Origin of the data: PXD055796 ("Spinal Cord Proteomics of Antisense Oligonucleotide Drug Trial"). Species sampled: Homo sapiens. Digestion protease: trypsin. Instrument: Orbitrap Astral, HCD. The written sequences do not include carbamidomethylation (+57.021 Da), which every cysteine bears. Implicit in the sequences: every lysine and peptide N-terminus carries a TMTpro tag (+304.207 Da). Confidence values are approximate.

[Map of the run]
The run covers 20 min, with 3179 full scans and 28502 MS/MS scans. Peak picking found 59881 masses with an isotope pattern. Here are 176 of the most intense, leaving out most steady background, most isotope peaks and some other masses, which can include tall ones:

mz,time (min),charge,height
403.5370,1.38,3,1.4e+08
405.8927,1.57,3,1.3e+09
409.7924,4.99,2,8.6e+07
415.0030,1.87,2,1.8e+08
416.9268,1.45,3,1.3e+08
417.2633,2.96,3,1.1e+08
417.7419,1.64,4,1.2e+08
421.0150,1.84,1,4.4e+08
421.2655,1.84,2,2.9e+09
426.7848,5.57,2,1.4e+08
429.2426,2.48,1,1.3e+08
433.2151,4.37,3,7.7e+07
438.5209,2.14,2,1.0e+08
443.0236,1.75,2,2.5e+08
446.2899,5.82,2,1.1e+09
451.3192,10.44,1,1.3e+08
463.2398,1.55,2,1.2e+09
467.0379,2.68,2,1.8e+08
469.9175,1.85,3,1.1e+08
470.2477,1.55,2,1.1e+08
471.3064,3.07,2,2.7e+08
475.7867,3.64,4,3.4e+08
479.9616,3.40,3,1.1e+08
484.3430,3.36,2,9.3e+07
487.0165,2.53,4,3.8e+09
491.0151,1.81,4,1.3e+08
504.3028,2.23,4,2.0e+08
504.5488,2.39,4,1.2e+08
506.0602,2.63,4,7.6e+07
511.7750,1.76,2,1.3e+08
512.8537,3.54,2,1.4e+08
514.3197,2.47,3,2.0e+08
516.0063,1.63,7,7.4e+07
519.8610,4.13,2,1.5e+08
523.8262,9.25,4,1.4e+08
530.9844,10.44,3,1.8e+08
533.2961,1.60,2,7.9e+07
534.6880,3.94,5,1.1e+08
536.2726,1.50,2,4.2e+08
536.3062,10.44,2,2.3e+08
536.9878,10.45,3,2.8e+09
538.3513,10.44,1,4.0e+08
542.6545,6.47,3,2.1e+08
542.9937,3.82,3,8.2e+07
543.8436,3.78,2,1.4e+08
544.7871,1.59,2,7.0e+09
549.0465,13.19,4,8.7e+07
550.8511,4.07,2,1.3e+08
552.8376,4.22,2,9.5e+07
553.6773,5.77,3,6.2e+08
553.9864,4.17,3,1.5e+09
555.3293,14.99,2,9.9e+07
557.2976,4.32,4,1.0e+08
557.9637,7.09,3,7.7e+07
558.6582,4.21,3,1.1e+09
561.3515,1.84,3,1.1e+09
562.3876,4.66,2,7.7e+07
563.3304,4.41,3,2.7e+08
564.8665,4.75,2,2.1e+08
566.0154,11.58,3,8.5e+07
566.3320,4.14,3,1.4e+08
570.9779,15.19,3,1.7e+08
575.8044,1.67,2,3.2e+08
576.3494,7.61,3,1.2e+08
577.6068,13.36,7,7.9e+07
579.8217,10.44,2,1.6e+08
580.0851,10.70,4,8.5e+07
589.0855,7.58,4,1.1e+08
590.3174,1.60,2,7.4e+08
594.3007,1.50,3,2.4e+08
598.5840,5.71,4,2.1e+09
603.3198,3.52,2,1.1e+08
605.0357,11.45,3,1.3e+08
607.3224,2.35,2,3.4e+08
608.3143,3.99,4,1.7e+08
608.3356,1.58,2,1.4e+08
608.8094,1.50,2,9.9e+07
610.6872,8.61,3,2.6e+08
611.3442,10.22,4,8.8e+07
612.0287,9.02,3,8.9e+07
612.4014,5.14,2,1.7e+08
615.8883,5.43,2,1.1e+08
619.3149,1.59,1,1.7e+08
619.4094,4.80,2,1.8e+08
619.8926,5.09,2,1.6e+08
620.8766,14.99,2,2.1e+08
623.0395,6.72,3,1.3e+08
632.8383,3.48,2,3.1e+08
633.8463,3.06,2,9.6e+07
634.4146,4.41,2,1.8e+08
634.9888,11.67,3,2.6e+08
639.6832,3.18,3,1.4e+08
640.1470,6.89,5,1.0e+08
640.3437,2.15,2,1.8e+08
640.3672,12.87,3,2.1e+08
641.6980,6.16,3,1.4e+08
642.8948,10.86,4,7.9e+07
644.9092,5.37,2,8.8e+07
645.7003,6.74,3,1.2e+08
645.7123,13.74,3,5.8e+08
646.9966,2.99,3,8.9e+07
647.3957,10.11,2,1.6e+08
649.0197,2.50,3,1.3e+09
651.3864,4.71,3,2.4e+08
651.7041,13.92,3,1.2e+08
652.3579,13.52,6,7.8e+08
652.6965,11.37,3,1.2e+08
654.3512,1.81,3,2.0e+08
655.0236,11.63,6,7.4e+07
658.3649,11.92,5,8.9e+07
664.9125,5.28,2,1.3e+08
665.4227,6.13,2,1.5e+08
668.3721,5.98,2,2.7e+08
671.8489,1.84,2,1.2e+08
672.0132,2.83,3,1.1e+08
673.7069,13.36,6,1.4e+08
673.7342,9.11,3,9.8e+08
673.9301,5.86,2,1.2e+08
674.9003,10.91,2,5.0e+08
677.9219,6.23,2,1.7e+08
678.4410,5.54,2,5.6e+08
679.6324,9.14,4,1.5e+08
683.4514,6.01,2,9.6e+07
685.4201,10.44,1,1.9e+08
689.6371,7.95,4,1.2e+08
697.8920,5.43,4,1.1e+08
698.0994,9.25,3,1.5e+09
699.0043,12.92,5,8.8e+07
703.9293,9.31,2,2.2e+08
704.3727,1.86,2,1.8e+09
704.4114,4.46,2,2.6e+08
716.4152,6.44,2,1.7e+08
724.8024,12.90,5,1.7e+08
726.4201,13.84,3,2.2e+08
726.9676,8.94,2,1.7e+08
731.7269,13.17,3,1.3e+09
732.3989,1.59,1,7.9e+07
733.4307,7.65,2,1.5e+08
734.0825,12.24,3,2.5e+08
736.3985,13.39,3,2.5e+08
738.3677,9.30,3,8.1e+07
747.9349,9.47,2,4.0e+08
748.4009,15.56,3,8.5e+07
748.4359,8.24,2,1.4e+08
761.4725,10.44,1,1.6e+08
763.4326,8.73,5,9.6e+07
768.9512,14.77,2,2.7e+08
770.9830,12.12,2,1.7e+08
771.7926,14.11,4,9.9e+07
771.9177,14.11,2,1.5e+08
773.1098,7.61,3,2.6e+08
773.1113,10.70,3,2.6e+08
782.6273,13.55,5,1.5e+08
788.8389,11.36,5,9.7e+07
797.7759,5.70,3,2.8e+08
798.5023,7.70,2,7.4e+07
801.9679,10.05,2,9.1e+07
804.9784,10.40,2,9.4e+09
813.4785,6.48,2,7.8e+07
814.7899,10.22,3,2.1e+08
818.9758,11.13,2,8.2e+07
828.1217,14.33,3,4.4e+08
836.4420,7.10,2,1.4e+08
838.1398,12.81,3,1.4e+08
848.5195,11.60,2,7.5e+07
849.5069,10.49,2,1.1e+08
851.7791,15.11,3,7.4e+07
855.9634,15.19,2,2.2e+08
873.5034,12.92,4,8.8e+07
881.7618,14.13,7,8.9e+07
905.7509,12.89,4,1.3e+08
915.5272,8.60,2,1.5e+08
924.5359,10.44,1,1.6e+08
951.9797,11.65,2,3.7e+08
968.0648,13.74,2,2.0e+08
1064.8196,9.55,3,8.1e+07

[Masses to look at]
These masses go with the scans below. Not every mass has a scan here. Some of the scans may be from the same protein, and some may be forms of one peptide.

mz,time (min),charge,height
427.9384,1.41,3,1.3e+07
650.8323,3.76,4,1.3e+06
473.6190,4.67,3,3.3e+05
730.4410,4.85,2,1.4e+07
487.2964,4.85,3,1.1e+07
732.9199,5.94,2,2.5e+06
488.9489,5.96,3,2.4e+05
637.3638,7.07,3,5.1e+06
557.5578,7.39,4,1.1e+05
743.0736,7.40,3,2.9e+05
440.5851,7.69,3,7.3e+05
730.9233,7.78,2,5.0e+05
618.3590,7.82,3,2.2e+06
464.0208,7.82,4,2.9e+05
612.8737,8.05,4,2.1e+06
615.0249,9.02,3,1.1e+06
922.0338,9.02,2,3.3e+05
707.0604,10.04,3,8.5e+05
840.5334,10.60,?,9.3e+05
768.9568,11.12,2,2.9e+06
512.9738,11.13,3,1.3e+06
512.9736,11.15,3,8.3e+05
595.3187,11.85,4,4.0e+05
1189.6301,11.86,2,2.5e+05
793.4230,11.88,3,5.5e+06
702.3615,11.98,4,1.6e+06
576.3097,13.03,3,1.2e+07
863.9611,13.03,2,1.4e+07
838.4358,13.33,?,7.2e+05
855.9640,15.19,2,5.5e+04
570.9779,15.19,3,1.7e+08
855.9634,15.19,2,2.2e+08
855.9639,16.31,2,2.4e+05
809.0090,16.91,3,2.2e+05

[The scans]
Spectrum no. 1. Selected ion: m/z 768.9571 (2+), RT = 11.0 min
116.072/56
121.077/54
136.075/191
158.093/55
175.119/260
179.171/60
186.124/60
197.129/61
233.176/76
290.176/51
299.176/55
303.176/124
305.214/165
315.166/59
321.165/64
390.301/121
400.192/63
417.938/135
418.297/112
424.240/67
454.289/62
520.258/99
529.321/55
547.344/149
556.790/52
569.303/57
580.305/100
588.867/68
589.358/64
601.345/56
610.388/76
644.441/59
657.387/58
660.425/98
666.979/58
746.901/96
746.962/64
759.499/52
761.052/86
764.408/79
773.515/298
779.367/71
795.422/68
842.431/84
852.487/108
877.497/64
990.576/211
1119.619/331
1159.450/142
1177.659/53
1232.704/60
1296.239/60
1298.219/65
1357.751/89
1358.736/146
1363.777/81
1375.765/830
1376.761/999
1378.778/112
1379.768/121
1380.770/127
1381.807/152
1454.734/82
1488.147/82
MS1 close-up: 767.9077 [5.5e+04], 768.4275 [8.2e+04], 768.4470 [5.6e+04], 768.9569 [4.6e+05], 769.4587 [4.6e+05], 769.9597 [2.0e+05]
ID: LEIIYAINQR [99%]
From: Glycogen phosphorylase, brain form (PYGB, P11216)
What each peak is: 136.075 = immonium Y; 158.093 = y1-NH3; 175.119 = y1; 303.176 = y2; 305.214 = intact tag; 390.301 = a1; 400.192 = y3-NH3; 418.297 = b1; 547.344 = b2; 601.345 = y5; 660.425 = b3; 764.408 = y6; 773.515 = b4; 877.497 = y7; 990.576 = y8; 1119.619 = y9

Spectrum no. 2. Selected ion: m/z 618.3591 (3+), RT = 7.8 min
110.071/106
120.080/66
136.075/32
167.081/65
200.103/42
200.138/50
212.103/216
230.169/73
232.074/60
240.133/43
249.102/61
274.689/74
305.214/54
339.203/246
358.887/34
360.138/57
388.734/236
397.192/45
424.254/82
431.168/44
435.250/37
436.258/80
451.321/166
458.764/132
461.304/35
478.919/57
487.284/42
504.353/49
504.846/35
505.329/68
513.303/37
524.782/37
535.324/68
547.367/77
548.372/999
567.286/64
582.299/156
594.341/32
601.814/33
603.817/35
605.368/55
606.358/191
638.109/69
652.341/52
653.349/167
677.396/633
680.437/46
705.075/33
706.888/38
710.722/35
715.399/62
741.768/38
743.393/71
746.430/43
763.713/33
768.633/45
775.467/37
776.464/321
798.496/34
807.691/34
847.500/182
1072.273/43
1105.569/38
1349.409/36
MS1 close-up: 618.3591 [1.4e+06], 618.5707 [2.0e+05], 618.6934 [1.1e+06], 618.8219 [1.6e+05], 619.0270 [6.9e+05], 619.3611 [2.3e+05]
ID: MVAAVACAQVPK [99%]
From: Methylcrotonoyl-CoA carboxylase beta chain, mitochondrial (MCCC2, Q9HCC0)
What each peak is: 200.103 = int(AQ); 232.074 = int(AC); 274.689 = y2^2; 305.214 = intact tag; 431.168 = int(ACAQ); 436.258 = b1; 451.321 = y1; 535.324 = b2; 548.372 = y2; 606.358 = b3; 677.396 = b4; 776.464 = b5; 847.500 = b6

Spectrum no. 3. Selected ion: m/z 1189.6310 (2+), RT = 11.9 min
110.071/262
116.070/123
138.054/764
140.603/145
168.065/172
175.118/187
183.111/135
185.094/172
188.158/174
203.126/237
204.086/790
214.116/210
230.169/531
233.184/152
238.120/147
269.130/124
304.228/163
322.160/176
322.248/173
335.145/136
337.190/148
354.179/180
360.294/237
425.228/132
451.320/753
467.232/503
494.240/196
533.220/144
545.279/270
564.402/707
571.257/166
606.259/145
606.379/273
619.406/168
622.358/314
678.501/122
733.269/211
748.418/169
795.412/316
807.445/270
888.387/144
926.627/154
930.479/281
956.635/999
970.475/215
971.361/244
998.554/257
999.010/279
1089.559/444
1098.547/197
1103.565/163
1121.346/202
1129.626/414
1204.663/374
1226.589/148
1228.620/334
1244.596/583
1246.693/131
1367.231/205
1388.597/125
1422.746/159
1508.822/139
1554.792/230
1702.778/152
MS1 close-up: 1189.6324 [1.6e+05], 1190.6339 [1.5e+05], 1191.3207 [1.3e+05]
ID: SQTSSSSFQYMYLLK [55%]; something unlisted [45%]
From: Fibrinogen beta chain (FGB, P02675), if the peptide is right
What each peak is: 451.320 = y1; 564.402 = y2; 795.412 = b5; 1098.547 = b8-H2O; 1226.589 = b9-H2O; 1244.596 = b9

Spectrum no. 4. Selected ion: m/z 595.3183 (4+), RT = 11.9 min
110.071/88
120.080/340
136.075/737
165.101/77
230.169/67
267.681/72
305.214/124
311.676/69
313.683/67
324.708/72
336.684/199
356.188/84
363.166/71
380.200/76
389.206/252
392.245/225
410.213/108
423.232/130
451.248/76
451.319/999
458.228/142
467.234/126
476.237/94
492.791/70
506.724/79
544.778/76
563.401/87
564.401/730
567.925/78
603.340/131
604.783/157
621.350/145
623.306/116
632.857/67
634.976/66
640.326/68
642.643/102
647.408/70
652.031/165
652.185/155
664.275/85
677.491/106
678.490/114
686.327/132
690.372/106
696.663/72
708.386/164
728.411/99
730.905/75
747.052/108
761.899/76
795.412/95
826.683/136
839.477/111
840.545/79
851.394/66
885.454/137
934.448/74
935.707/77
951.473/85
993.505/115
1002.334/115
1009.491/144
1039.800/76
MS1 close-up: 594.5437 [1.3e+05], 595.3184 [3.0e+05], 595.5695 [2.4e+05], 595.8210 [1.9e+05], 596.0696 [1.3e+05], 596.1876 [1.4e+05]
ID: SQTSSSSFQYMYLLK [99%]
From: Fibrinogen beta chain (FGB, P02675)
What each peak is: 120.080 = immonium F; 136.075 = immonium Y; 305.214 = intact tag; 363.166 = int(SFQ); 392.245 = b1; 451.319 = y1; 564.401 = y2; 603.340 = b3-H2O; 621.350 = b3; 677.491 = y3; 690.372 = b4-H2O; 708.386 = b4; 795.412 = b5; 840.545 = y4; 951.473 = b7-H2O

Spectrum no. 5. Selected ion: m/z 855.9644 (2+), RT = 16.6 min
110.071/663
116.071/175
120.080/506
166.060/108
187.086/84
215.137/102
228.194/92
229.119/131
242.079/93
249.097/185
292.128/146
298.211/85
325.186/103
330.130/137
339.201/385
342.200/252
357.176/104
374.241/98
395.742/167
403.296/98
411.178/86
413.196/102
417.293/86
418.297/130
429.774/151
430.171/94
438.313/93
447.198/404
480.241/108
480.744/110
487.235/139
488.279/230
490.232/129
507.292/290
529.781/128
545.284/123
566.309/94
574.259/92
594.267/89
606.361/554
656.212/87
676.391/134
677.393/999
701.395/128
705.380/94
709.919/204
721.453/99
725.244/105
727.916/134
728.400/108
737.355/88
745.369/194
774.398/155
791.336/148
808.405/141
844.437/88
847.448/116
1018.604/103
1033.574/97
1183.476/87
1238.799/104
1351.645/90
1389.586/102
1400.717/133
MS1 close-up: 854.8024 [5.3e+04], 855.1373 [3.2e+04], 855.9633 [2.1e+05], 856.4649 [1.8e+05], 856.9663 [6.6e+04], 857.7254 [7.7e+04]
ID: AMVALIDVFHQY [99%]
From: Protein S100-B (S100B, P04271)
What each peak is: 110.071 = immonium H; 120.080 = immonium F; 292.128 = y2-H2O; 298.211 = int(ALI); 342.200 = int(LID); 413.196 = int(FHQ); 430.171 = y3-NH3; 447.198 = y3; 507.292 = b2; 594.267 = y4; 606.361 = b3; 677.393 = b4; 701.395 = b10^2; 791.336 = y6-NH3; 847.448 = prec-NH3^2

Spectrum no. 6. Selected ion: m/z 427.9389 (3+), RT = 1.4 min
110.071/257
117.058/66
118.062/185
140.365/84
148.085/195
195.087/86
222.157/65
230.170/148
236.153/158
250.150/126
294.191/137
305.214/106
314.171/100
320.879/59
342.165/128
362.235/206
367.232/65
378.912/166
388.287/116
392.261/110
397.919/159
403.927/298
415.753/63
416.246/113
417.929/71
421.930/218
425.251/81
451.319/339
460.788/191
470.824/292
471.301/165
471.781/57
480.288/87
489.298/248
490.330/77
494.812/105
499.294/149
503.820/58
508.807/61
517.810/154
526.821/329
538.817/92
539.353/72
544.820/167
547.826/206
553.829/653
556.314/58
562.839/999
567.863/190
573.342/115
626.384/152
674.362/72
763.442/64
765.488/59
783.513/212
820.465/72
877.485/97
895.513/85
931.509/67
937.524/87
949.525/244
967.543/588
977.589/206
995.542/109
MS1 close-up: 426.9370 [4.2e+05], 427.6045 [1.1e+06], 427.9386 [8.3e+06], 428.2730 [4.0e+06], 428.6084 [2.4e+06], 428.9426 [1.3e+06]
ID: no confident match

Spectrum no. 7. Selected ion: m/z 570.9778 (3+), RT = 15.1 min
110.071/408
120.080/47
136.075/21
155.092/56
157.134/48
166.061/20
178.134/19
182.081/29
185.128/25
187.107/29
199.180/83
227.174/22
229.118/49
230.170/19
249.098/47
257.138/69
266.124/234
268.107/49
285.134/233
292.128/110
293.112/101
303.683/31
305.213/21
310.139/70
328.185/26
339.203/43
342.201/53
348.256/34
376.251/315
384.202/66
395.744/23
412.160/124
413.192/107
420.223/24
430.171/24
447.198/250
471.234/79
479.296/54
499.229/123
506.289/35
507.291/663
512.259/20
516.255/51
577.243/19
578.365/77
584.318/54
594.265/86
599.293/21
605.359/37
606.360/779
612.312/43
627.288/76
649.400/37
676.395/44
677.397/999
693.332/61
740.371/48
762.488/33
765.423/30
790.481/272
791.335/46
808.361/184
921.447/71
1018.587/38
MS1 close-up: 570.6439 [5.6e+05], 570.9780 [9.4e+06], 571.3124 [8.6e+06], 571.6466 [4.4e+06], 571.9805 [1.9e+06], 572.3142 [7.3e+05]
The same neutral mass as scan 5, at another charge. Recurring here: that scan's b2, b3, b4, y3 and y4.
ID: AMVALIDVFHQY [99%]
From: Protein S100-B (S100B, P04271)
What each peak is: 110.071 = immonium H; 120.080 = immonium F; 136.075 = immonium Y; 157.134 = int(AL-CO); 182.081 = y1; 185.128 = int(AL); 199.180 = int(LI-CO); 227.174 = int(LI); 229.118 = int(ID); 257.138 = int(FH-CO); 266.124 = int(HQ); 285.134 = int(FH); 292.128 = y2-H2O; 293.112 = y2-NH3; 305.213 = intact tag; 310.139 = y2; 328.185 = int(IDV); 342.201 = int(LID); 348.256 = a1; 376.251 = b1; 384.202 = int(VFH); 413.192 = int(FHQ); 430.171 = y3-NH3; 447.198 = y3; 479.296 = a2; 499.229 = int(DVFH); 507.291 = b2; 512.259 = int(VFHQ); 577.243 = y4-NH3; 578.365 = a3; 594.265 = y4; 606.360 = b3; 649.400 = a4; 677.397 = b4; 693.332 = y5; 762.488 = a5; 765.423 = b11^2; 790.481 = b5; 791.335 = y6-NH3; 808.361 = y6; 921.447 = y7; 1018.587 = b7

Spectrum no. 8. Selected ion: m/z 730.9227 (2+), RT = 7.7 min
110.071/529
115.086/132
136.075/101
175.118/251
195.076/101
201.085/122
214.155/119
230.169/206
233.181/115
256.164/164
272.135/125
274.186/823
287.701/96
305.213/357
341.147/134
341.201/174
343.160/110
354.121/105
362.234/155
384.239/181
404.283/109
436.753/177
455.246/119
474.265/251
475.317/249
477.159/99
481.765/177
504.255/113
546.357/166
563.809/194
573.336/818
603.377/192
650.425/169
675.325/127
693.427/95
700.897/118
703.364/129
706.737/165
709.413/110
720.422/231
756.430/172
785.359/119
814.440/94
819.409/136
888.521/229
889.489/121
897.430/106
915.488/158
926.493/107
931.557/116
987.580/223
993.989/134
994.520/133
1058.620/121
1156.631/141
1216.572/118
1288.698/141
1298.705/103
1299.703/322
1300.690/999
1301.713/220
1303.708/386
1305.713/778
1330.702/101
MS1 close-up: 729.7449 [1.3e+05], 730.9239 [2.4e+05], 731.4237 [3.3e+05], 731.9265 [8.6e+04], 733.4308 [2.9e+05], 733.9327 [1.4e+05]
ID: GLAGLGDVAEVR [99%]
From: Glycogen phosphorylase, brain form (PYGB, P11216)
What each peak is: 175.118 = y1; 274.186 = y2; 305.213 = intact tag; 343.160 = int(GLGD); 362.234 = b1; 474.265 = y4; 475.317 = b2; 546.357 = b3; 573.336 = y5; 603.377 = b4; 888.521 = b7; 915.488 = y9; 987.580 = b8; 1058.620 = b9

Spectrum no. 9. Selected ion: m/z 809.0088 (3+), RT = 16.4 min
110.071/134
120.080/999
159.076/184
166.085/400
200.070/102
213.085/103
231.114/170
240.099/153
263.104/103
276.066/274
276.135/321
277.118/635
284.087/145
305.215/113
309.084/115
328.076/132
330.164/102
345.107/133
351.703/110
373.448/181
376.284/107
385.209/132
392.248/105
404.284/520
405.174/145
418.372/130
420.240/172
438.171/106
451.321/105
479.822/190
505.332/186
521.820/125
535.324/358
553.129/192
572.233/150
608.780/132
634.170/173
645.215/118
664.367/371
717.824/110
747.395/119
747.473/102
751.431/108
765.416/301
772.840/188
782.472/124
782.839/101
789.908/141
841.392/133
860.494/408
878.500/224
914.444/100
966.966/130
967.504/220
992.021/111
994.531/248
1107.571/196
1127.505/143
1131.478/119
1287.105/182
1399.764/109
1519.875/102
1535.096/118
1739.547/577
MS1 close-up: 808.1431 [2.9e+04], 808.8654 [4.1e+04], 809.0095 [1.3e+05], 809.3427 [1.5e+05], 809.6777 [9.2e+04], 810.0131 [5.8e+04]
ID: VMETLDNDGDGECDFQEF [90%]
From: Protein S100-B (S100B, P04271)
What each peak is: 120.080 = immonium F; 166.085 = y1; 277.118 = y2-H2O; 305.215 = intact tag; 330.164 = int(TLD); 345.107 = int(DND); 404.284 = b1; 405.174 = y3-H2O; 535.324 = b2; 664.367 = b3; 765.416 = b4; 860.494 = b5-H2O; 878.500 = b5; 1107.571 = b7

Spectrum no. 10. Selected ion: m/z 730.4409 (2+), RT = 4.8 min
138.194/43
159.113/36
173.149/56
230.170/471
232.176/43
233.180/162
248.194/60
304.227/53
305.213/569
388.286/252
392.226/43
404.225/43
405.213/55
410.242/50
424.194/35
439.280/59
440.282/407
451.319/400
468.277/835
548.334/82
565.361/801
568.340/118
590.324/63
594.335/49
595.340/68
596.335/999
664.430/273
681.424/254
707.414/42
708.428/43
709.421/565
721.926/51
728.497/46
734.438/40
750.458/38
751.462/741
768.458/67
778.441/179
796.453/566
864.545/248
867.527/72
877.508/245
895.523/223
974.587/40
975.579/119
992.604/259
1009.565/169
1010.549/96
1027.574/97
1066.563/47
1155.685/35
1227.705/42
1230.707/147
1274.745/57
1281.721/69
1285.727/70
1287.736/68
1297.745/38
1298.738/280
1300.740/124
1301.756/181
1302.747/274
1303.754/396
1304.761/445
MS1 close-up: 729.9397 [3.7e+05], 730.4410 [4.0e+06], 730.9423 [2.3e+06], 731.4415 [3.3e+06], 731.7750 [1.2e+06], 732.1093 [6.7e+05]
ID: YQISVNK [99%]
From: Fibrinogen beta chain (FGB, P02675)
What each peak is: 305.213 = intact tag; 440.282 = a1; 451.319 = y1; 468.277 = b1; 548.334 = y2-NH3; 565.361 = y2; 568.340 = a2; 596.335 = b2; 664.430 = y3; 681.424 = a3; 709.421 = b3; 721.926 = prec-NH3^2; 734.438 = y4-NH3; 751.462 = y4; 768.458 = a4; 778.441 = b4-H2O; 796.453 = b4; 864.545 = y5; 867.527 = a5; 877.508 = b5-H2O; 895.523 = b5; 974.587 = y6-H2O; 975.579 = y6-NH3; 992.604 = y6; 1009.565 = b6

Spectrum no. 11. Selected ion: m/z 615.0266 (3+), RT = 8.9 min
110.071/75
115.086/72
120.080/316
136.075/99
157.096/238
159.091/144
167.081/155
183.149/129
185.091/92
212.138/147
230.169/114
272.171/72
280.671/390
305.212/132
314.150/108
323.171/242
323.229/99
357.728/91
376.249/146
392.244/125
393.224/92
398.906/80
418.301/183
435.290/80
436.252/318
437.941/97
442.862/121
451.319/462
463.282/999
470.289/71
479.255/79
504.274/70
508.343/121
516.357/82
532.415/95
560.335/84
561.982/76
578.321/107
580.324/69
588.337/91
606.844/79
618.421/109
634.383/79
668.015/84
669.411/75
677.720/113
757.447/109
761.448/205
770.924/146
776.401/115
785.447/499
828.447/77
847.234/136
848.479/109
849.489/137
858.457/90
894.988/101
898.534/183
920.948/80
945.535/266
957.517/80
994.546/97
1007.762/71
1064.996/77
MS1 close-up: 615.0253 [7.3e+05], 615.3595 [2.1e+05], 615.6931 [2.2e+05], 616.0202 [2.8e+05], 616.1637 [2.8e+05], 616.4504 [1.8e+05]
ID: SAPPQLPSFYK [99%]
From: ATP-dependent RNA helicase DDX42 (DDX42, Q86XP3)
What each peak is: 120.080 = immonium F; 136.075 = immonium Y; 305.212 = intact tag; 323.171 = int(PPQ); 392.244 = b1; 435.290 = a2; 436.252 = int(PPQL); 451.319 = y1; 463.282 = b2; 560.335 = b3; 757.447 = a5; 761.448 = y3; 785.447 = b5; 848.479 = y4; 898.534 = b6; 945.535 = y5

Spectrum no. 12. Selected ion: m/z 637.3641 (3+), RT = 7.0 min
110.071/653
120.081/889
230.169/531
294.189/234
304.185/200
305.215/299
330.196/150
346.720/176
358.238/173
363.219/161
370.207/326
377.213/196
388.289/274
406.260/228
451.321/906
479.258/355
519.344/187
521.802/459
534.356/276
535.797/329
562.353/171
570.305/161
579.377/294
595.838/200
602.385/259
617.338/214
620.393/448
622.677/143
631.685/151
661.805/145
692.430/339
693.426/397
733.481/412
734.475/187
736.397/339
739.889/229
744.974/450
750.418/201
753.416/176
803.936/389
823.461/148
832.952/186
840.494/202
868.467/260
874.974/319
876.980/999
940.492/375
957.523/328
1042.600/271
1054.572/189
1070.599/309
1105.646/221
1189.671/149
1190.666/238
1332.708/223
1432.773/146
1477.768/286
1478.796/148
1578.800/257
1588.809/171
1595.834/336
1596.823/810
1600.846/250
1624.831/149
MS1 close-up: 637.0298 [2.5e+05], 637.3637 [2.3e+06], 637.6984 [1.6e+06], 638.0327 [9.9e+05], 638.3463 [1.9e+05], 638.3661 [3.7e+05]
ID: RYEFGIFNQK [99%]
From: Glycogen phosphorylase, brain form (PYGB, P11216) (or a close relative)
What each peak is: 120.081 = immonium F; 304.185 = b2-NH3^2; 305.215 = intact tag; 377.213 = b3^2; 451.321 = y1; 479.258 = b5^2; 535.797 = b6^2; 562.353 = y2-NH3; 579.377 = y2; 631.685 = prec-NH3^3; 693.426 = y3; 736.397 = b3-NH3; 753.416 = b3; 823.461 = y4-NH3; 840.494 = y4; 940.492 = b5-NH3; 957.523 = b5; 1042.600 = a6; 1070.599 = b6

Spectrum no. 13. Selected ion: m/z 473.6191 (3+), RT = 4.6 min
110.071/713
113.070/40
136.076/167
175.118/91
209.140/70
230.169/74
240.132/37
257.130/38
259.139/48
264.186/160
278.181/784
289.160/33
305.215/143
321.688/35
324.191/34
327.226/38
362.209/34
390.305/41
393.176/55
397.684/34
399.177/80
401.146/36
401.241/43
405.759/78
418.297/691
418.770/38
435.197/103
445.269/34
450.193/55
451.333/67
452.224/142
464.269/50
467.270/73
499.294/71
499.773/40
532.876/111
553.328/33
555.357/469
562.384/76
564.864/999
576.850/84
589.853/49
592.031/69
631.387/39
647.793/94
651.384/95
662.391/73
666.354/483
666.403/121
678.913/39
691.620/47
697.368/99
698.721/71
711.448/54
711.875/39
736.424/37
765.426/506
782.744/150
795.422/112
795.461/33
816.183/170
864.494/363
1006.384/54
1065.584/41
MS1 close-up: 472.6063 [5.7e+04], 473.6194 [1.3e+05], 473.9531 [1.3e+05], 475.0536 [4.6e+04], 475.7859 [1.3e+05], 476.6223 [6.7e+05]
ID: LHVVTLYNR [99%]
From: Glycogen phosphorylase, brain form (PYGB, P11216)
What each peak is: 110.071 = immonium H; 136.076 = immonium Y; 175.118 = y1; 278.181 = b2^2; 289.160 = y2; 305.215 = intact tag; 390.305 = a1; 418.297 = b1; 418.770 = b5-H2O^2; 435.197 = y3-NH3; 452.224 = y3; 555.357 = b2; 666.354 = y5; 765.426 = y6; 864.494 = y7

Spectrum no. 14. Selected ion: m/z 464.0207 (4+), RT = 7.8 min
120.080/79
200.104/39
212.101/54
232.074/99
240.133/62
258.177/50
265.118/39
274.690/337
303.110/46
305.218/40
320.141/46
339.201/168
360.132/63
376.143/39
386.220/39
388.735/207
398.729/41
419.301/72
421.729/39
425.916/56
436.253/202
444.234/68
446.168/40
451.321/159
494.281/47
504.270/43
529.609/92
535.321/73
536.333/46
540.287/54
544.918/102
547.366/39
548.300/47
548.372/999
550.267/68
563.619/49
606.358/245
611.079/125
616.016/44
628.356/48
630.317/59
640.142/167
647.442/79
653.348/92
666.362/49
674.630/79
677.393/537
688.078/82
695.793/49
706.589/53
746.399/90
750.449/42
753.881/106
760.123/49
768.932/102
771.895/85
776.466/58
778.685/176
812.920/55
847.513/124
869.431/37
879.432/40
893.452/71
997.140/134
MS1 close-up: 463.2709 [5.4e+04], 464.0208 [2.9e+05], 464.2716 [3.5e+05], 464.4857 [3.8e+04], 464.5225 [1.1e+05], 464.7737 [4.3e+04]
Same neutral mass as scan 2, in a different charge state and at about the same time. The peaks in common include scan 2's b2, b3, b4, b5, b6, y1, y2 and y2^2.
ID: MVAAVACAQVPK [99%]
From: Methylcrotonoyl-CoA carboxylase beta chain, mitochondrial (MCCC2, Q9HCC0)
What each peak is: 200.104 = int(AQ); 232.074 = int(AC); 274.690 = y2^2; 303.110 = int(ACA); 360.132 = int(CAQ); 436.253 = b1; 451.321 = y1; 535.321 = b2; 548.372 = y2; 606.358 = b3; 647.442 = y3; 677.393 = b4; 776.466 = b5; 847.513 = b6

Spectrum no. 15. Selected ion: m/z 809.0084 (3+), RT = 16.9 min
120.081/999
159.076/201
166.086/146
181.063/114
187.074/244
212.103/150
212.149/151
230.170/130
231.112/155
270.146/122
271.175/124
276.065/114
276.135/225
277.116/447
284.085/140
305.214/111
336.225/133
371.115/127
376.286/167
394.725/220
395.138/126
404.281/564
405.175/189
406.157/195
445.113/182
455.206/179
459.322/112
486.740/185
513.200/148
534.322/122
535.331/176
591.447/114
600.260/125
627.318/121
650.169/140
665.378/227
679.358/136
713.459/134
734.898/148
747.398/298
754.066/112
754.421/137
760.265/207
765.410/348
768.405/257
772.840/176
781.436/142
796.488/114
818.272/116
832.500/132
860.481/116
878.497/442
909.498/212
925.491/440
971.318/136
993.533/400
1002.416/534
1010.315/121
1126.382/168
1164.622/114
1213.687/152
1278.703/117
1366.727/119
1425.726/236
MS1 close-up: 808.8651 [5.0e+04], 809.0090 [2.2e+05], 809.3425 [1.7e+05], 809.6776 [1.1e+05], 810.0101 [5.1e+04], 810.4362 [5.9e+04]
Same precursor as scan 9. Shared peaks include scan 9's b1, b4, b5 and y1.
ID: VMETLDNDGDGECDFQEF [90%]
From: Protein S100-B (S100B, P04271)
What each peak is: 120.081 = immonium F; 166.086 = y1; 277.116 = y2-H2O; 305.214 = intact tag; 376.286 = a1; 404.281 = b1; 405.175 = y3-H2O; 406.157 = y3-NH3; 747.398 = b4-H2O; 765.410 = b4; 860.481 = b5-H2O; 878.497 = b5; 993.533 = b6

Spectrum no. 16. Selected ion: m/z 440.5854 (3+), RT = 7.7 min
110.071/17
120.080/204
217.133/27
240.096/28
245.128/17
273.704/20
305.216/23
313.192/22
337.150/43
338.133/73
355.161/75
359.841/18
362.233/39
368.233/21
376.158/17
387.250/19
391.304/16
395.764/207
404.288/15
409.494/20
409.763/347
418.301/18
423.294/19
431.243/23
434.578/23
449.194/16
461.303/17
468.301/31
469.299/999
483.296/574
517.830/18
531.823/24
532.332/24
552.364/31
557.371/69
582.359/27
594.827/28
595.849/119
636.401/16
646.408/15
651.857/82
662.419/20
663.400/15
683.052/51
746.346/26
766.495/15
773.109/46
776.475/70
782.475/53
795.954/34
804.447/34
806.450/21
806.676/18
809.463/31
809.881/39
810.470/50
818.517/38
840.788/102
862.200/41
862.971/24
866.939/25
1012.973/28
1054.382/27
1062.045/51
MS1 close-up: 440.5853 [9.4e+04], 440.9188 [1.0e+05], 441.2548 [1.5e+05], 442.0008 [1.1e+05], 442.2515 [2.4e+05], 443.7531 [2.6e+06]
ID: IRPFFPQQ[Ammonia-loss] [80%]; IRPFFPQ[Ammonia-loss]Q [5%]
From: Fibrinogen beta chain (FGB, P02675)
What each peak is (best match): 120.080 = immonium F; 240.096 = y2-H2O; 337.150 = y3-H2O; 338.133 = y3-NH3; 355.161 = y3; 409.763 = b4^2; 418.301 = b1; 434.578 = prec-H2O^3; 483.296 = b5^2; 531.823 = b6^2; 557.371 = b2-NH3; 595.849 = b7^2; 746.346 = y6; 818.517 = b4

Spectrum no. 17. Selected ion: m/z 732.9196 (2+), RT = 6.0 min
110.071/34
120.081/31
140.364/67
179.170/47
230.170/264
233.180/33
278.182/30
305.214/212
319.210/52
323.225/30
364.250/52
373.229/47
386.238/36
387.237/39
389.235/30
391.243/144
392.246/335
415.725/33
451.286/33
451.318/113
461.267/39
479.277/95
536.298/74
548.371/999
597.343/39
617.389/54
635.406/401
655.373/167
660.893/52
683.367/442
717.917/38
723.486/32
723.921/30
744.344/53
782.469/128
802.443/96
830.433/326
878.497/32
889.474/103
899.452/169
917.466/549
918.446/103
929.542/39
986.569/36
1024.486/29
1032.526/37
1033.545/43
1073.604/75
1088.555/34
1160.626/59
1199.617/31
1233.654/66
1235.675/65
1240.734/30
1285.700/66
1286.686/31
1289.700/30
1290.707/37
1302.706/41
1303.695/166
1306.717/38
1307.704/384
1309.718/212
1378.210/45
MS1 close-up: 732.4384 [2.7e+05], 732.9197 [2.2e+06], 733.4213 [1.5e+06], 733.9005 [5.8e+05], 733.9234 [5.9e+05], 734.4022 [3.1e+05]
ID: SSGFFSPK [99%]
From: Glycogen phosphorylase, brain form (PYGB, P11216) (or a close relative)
What each peak is: 120.081 = immonium F; 305.214 = intact tag; 364.250 = a1; 392.246 = b1; 451.286 = a2; 451.318 = y1; 461.267 = b2-H2O; 479.277 = b2; 536.298 = b3; 548.371 = y2; 617.389 = y3-H2O; 635.406 = y3; 655.373 = a4; 683.367 = b4; 782.469 = y4; 802.443 = a5; 830.433 = b5; 889.474 = a6; 899.452 = b6-H2O; 917.466 = b6; 929.542 = y5; 986.569 = y6

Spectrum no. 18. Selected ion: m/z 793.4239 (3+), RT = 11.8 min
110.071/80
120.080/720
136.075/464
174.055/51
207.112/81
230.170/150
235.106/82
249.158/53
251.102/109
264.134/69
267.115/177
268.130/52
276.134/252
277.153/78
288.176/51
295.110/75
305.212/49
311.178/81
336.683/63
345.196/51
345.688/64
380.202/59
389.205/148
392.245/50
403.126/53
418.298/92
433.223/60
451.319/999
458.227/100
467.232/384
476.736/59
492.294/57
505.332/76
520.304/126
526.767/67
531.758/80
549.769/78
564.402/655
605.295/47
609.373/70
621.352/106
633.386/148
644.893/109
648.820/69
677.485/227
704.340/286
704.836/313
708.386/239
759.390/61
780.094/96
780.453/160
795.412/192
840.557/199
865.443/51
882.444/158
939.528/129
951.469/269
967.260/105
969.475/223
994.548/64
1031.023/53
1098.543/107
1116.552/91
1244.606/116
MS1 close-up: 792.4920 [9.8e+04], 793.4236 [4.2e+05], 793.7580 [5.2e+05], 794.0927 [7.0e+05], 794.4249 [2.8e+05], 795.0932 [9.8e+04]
Same neutral mass as scan 4, at another charge and at about the same time. Shared peaks include scan 4's b1, b3, b4, b5, y1, y2, y3 and y4.
ID: SQTSSSSFQYMYLLK [99%]
From: Fibrinogen beta chain (FGB, P02675)
What each peak is: 120.080 = immonium F; 136.075 = immonium Y; 207.112 = int(SF-CO); 235.106 = int(SF); 249.158 = int(YL-CO); 267.115 = int(YM-CO); 276.134 = int(FQ); 277.153 = int(YL); 295.110 = int(YM); 305.212 = intact tag; 392.245 = b1; 451.319 = y1; 520.304 = b2; 564.402 = y2; 621.352 = b3; 677.485 = y3; 708.386 = b4; 795.412 = b5; 840.557 = y4; 882.444 = b6; 951.469 = b7-H2O; 969.475 = b7; 1098.543 = b8-H2O; 1116.552 = b8; 1244.606 = b9

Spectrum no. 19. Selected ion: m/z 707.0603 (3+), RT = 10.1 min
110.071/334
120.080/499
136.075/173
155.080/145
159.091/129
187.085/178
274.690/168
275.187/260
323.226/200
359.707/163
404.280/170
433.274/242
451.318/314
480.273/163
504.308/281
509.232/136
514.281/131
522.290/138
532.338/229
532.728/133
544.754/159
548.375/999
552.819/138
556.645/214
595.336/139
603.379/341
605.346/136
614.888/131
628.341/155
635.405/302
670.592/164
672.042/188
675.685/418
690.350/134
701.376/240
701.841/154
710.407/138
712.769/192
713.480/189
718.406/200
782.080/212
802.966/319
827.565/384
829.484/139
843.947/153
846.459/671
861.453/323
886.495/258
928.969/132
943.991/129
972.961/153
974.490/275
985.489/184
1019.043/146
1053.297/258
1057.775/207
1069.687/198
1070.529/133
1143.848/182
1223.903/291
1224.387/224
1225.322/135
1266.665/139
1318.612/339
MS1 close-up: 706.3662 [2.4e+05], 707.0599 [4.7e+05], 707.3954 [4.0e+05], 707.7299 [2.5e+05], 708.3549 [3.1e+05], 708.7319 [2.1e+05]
Compared with scan 17, this peptide measures about 654.33 Da heavier. Recurring here: scan 17's y1, y2 and y3.
ID: QAVDQISSGFFSPK [99%]
From: Glycogen phosphorylase, brain form (PYGB, P11216)
What each peak is: 120.080 = immonium F; 274.690 = y2^2; 433.274 = b1; 451.318 = y1; 504.308 = b2; 548.375 = y2; 603.379 = b3; 635.405 = y3; 701.376 = y10^2; 718.406 = b4; 843.947 = y13^2; 846.459 = b5

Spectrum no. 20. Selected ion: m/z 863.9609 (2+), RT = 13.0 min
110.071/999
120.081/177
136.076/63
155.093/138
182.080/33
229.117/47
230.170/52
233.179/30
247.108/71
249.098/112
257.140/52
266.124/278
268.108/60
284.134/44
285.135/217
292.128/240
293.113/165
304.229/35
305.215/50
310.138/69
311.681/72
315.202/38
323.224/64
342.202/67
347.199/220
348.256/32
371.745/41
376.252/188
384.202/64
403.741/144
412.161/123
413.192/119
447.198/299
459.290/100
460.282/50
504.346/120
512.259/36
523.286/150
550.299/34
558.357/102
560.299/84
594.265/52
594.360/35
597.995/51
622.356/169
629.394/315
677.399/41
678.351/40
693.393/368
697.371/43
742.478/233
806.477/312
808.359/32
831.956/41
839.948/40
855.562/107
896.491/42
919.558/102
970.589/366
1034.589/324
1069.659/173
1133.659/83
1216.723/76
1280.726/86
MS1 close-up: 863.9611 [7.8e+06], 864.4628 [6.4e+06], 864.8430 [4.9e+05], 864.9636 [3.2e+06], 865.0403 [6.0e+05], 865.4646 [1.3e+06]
Compared with scan 5, this peptide measures about 15.99 Da heavier. The peaks in common include scan 5's y3 and y4. Shifted by that mass: that scan's b2 to 523.286, b3 to 622.356, b4 to 693.393.
ID: AM[Oxidation]VALIDVFHQY [99%]
From: Protein S100-B (S100B, P04271)
What each peak is: 110.071 = immonium H; 120.081 = immonium F; 136.076 = immonium Y; 182.080 = y1; 229.117 = int(ID); 257.140 = int(FH-CO); 266.124 = int(HQ); 285.135 = int(FH); 292.128 = y2-H2O; 293.113 = y2-NH3; 305.215 = intact tag; 310.138 = y2; 342.202 = int(LID); 348.256 = a1; 376.252 = b1; 384.202 = int(VFH); 413.192 = int(FHQ); 447.198 = y3; 459.290 = b2-CH4SO; 512.259 = int(VFHQ); 523.286 = b2; 558.357 = b3-CH4SO; 594.265 = y4; 594.360 = a3; 622.356 = b3; 629.394 = b4-CH4SO; 693.393 = b4; 742.478 = b5-CH4SO; 806.477 = b5; 808.359 = y6; 831.956 = prec-CH4SO^2; 855.562 = b6-CH4SO; 919.558 = b6; 970.589 = b7-CH4SO; 1034.589 = b7; 1069.659 = b8-CH4SO; 1133.659 = b8; 1216.723 = b9-CH4SO; 1280.726 = b9

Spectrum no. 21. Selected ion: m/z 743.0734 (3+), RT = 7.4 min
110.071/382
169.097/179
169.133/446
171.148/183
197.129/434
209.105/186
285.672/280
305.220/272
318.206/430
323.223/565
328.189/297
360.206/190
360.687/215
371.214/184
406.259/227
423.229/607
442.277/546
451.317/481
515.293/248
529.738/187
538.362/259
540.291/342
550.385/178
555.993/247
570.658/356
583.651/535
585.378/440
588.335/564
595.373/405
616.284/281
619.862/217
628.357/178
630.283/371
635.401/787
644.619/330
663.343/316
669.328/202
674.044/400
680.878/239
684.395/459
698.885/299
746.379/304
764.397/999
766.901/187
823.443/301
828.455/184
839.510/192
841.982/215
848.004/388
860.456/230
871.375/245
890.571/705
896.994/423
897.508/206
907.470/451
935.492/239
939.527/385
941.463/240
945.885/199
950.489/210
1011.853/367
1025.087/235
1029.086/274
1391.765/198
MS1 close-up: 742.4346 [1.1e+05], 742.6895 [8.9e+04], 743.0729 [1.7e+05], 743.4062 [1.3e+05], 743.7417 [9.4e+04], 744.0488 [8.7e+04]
ID: TPCTVSCNIPVVSGK [99%]
From: Fibrinogen beta chain (FGB, P02675)
What each peak is: 406.259 = b1; 451.317 = y1; 595.373 = y3; 663.343 = b3; 746.379 = b4-H2O; 764.397 = b4; 890.571 = y6; 950.489 = b6

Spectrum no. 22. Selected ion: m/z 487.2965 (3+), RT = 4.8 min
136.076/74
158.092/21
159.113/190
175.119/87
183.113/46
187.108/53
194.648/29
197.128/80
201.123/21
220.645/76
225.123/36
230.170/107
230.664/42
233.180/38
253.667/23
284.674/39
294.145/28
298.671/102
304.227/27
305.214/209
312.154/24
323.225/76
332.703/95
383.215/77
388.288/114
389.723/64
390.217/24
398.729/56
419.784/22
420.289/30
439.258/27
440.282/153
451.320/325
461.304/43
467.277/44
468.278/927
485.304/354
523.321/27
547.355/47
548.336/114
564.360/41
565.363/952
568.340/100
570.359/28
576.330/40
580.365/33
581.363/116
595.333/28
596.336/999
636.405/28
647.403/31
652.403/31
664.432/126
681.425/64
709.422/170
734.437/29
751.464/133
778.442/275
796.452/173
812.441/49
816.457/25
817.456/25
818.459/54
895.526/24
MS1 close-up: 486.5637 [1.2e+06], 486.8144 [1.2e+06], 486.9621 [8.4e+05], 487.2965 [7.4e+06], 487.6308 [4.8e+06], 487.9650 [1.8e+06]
Same neutral mass as scan 10, at another charge and at about the same time. The peaks in common include that scan's b2, b3, b4, b5, y1, y2, y3 and y4.
ID: YQISVNK [99%]
From: Fibrinogen beta chain (FGB, P02675)
What each peak is: 136.076 = immonium Y; 159.113 = int(SV-CO); 183.113 = int(IS-H2O); 187.108 = int(SV); 201.123 = int(IS); 305.214 = intact tag; 440.282 = a1; 451.320 = y1; 468.278 = b1; 547.355 = y2-H2O; 548.336 = y2-NH3; 565.363 = y2; 568.340 = a2; 596.336 = b2; 647.403 = y3-NH3; 664.432 = y3; 681.425 = a3; 709.422 = b3; 734.437 = y4-NH3; 751.464 = y4; 778.442 = b4-H2O; 796.452 = b4; 895.526 = b5

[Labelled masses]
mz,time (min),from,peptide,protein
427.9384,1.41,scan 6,unlabelled,-
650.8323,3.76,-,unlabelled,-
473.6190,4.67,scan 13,LHVVTLYNR,PYGB
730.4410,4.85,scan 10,YQISVNK,FGB
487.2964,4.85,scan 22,YQISVNK,FGB
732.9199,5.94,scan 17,SSGFFSPK,PYGB (or a close relative)
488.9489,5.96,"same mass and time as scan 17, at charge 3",SSGFFSPK,PYGB (or a close relative)
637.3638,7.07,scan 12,RYEFGIFNQK,PYGB (or a close relative)
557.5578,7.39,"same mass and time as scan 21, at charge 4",TPCTVSCNIPVVSGK,FGB
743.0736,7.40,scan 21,TPCTVSCNIPVVSGK,FGB
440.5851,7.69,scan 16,IRPFFPQQ[Ammonia-loss] (site uncertain),FGB
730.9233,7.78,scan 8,GLAGLGDVAEVR,PYGB
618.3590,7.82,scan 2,MVAAVACAQVPK,MCCC2
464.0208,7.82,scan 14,MVAAVACAQVPK,MCCC2
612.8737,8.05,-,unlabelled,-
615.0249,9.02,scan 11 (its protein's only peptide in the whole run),SAPPQLPSFYK,DDX42 (rests on one peptide)
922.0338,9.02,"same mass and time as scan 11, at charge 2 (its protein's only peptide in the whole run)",SAPPQLPSFYK,DDX42 (rests on one peptide)
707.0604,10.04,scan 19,QAVDQISSGFFSPK,PYGB
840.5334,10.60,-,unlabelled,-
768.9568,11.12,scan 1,LEIIYAINQR,PYGB
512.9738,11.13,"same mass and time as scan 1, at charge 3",LEIIYAINQR,PYGB
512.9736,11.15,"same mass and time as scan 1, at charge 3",LEIIYAINQR,PYGB
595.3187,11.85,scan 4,SQTSSSSFQYMYLLK,FGB
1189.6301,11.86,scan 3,SQTSSSSFQYMYLLK (uncertain),"FGB, if the peptide is right"
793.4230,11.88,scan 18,SQTSSSSFQYMYLLK,FGB
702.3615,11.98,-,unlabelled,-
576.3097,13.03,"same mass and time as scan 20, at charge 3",AM[Oxidation]VALIDVFHQY,S100B
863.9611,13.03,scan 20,AM[Oxidation]VALIDVFHQY,S100B
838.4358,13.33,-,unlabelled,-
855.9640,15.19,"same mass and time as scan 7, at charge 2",AMVALIDVFHQY,S100B
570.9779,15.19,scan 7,AMVALIDVFHQY,S100B
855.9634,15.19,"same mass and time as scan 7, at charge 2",AMVALIDVFHQY,S100B
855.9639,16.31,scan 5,AMVALIDVFHQY,S100B
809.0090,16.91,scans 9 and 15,VMETLDNDGDGECDFQEF,S100B

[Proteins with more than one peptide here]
- Scans 1, 8, 12, 13, 17 and 19: 6 peptides of Glycogen phosphorylase, brain form (PYGB, P11216). These scans cover residues 18-29, 161-170, 401-410, 582-590 and 741-754 of its 843 residues. 2 of the peptides could also come from a close relative.
- Scans 4, 10, 16, 18, 21 and 22: 4 peptides of Fibrinogen beta chain (FGB, P02675). These scans cover residues 138-152, 225-239, 368-374 and 484-491 of its 491 residues. Scan 3 may belong here too.
- Scans 5, 7, 9, 15 and 20: 2 peptides of Protein S100-B (S100B, P04271). These scans cover residues 7-18 and 57-74 of its 92 residues.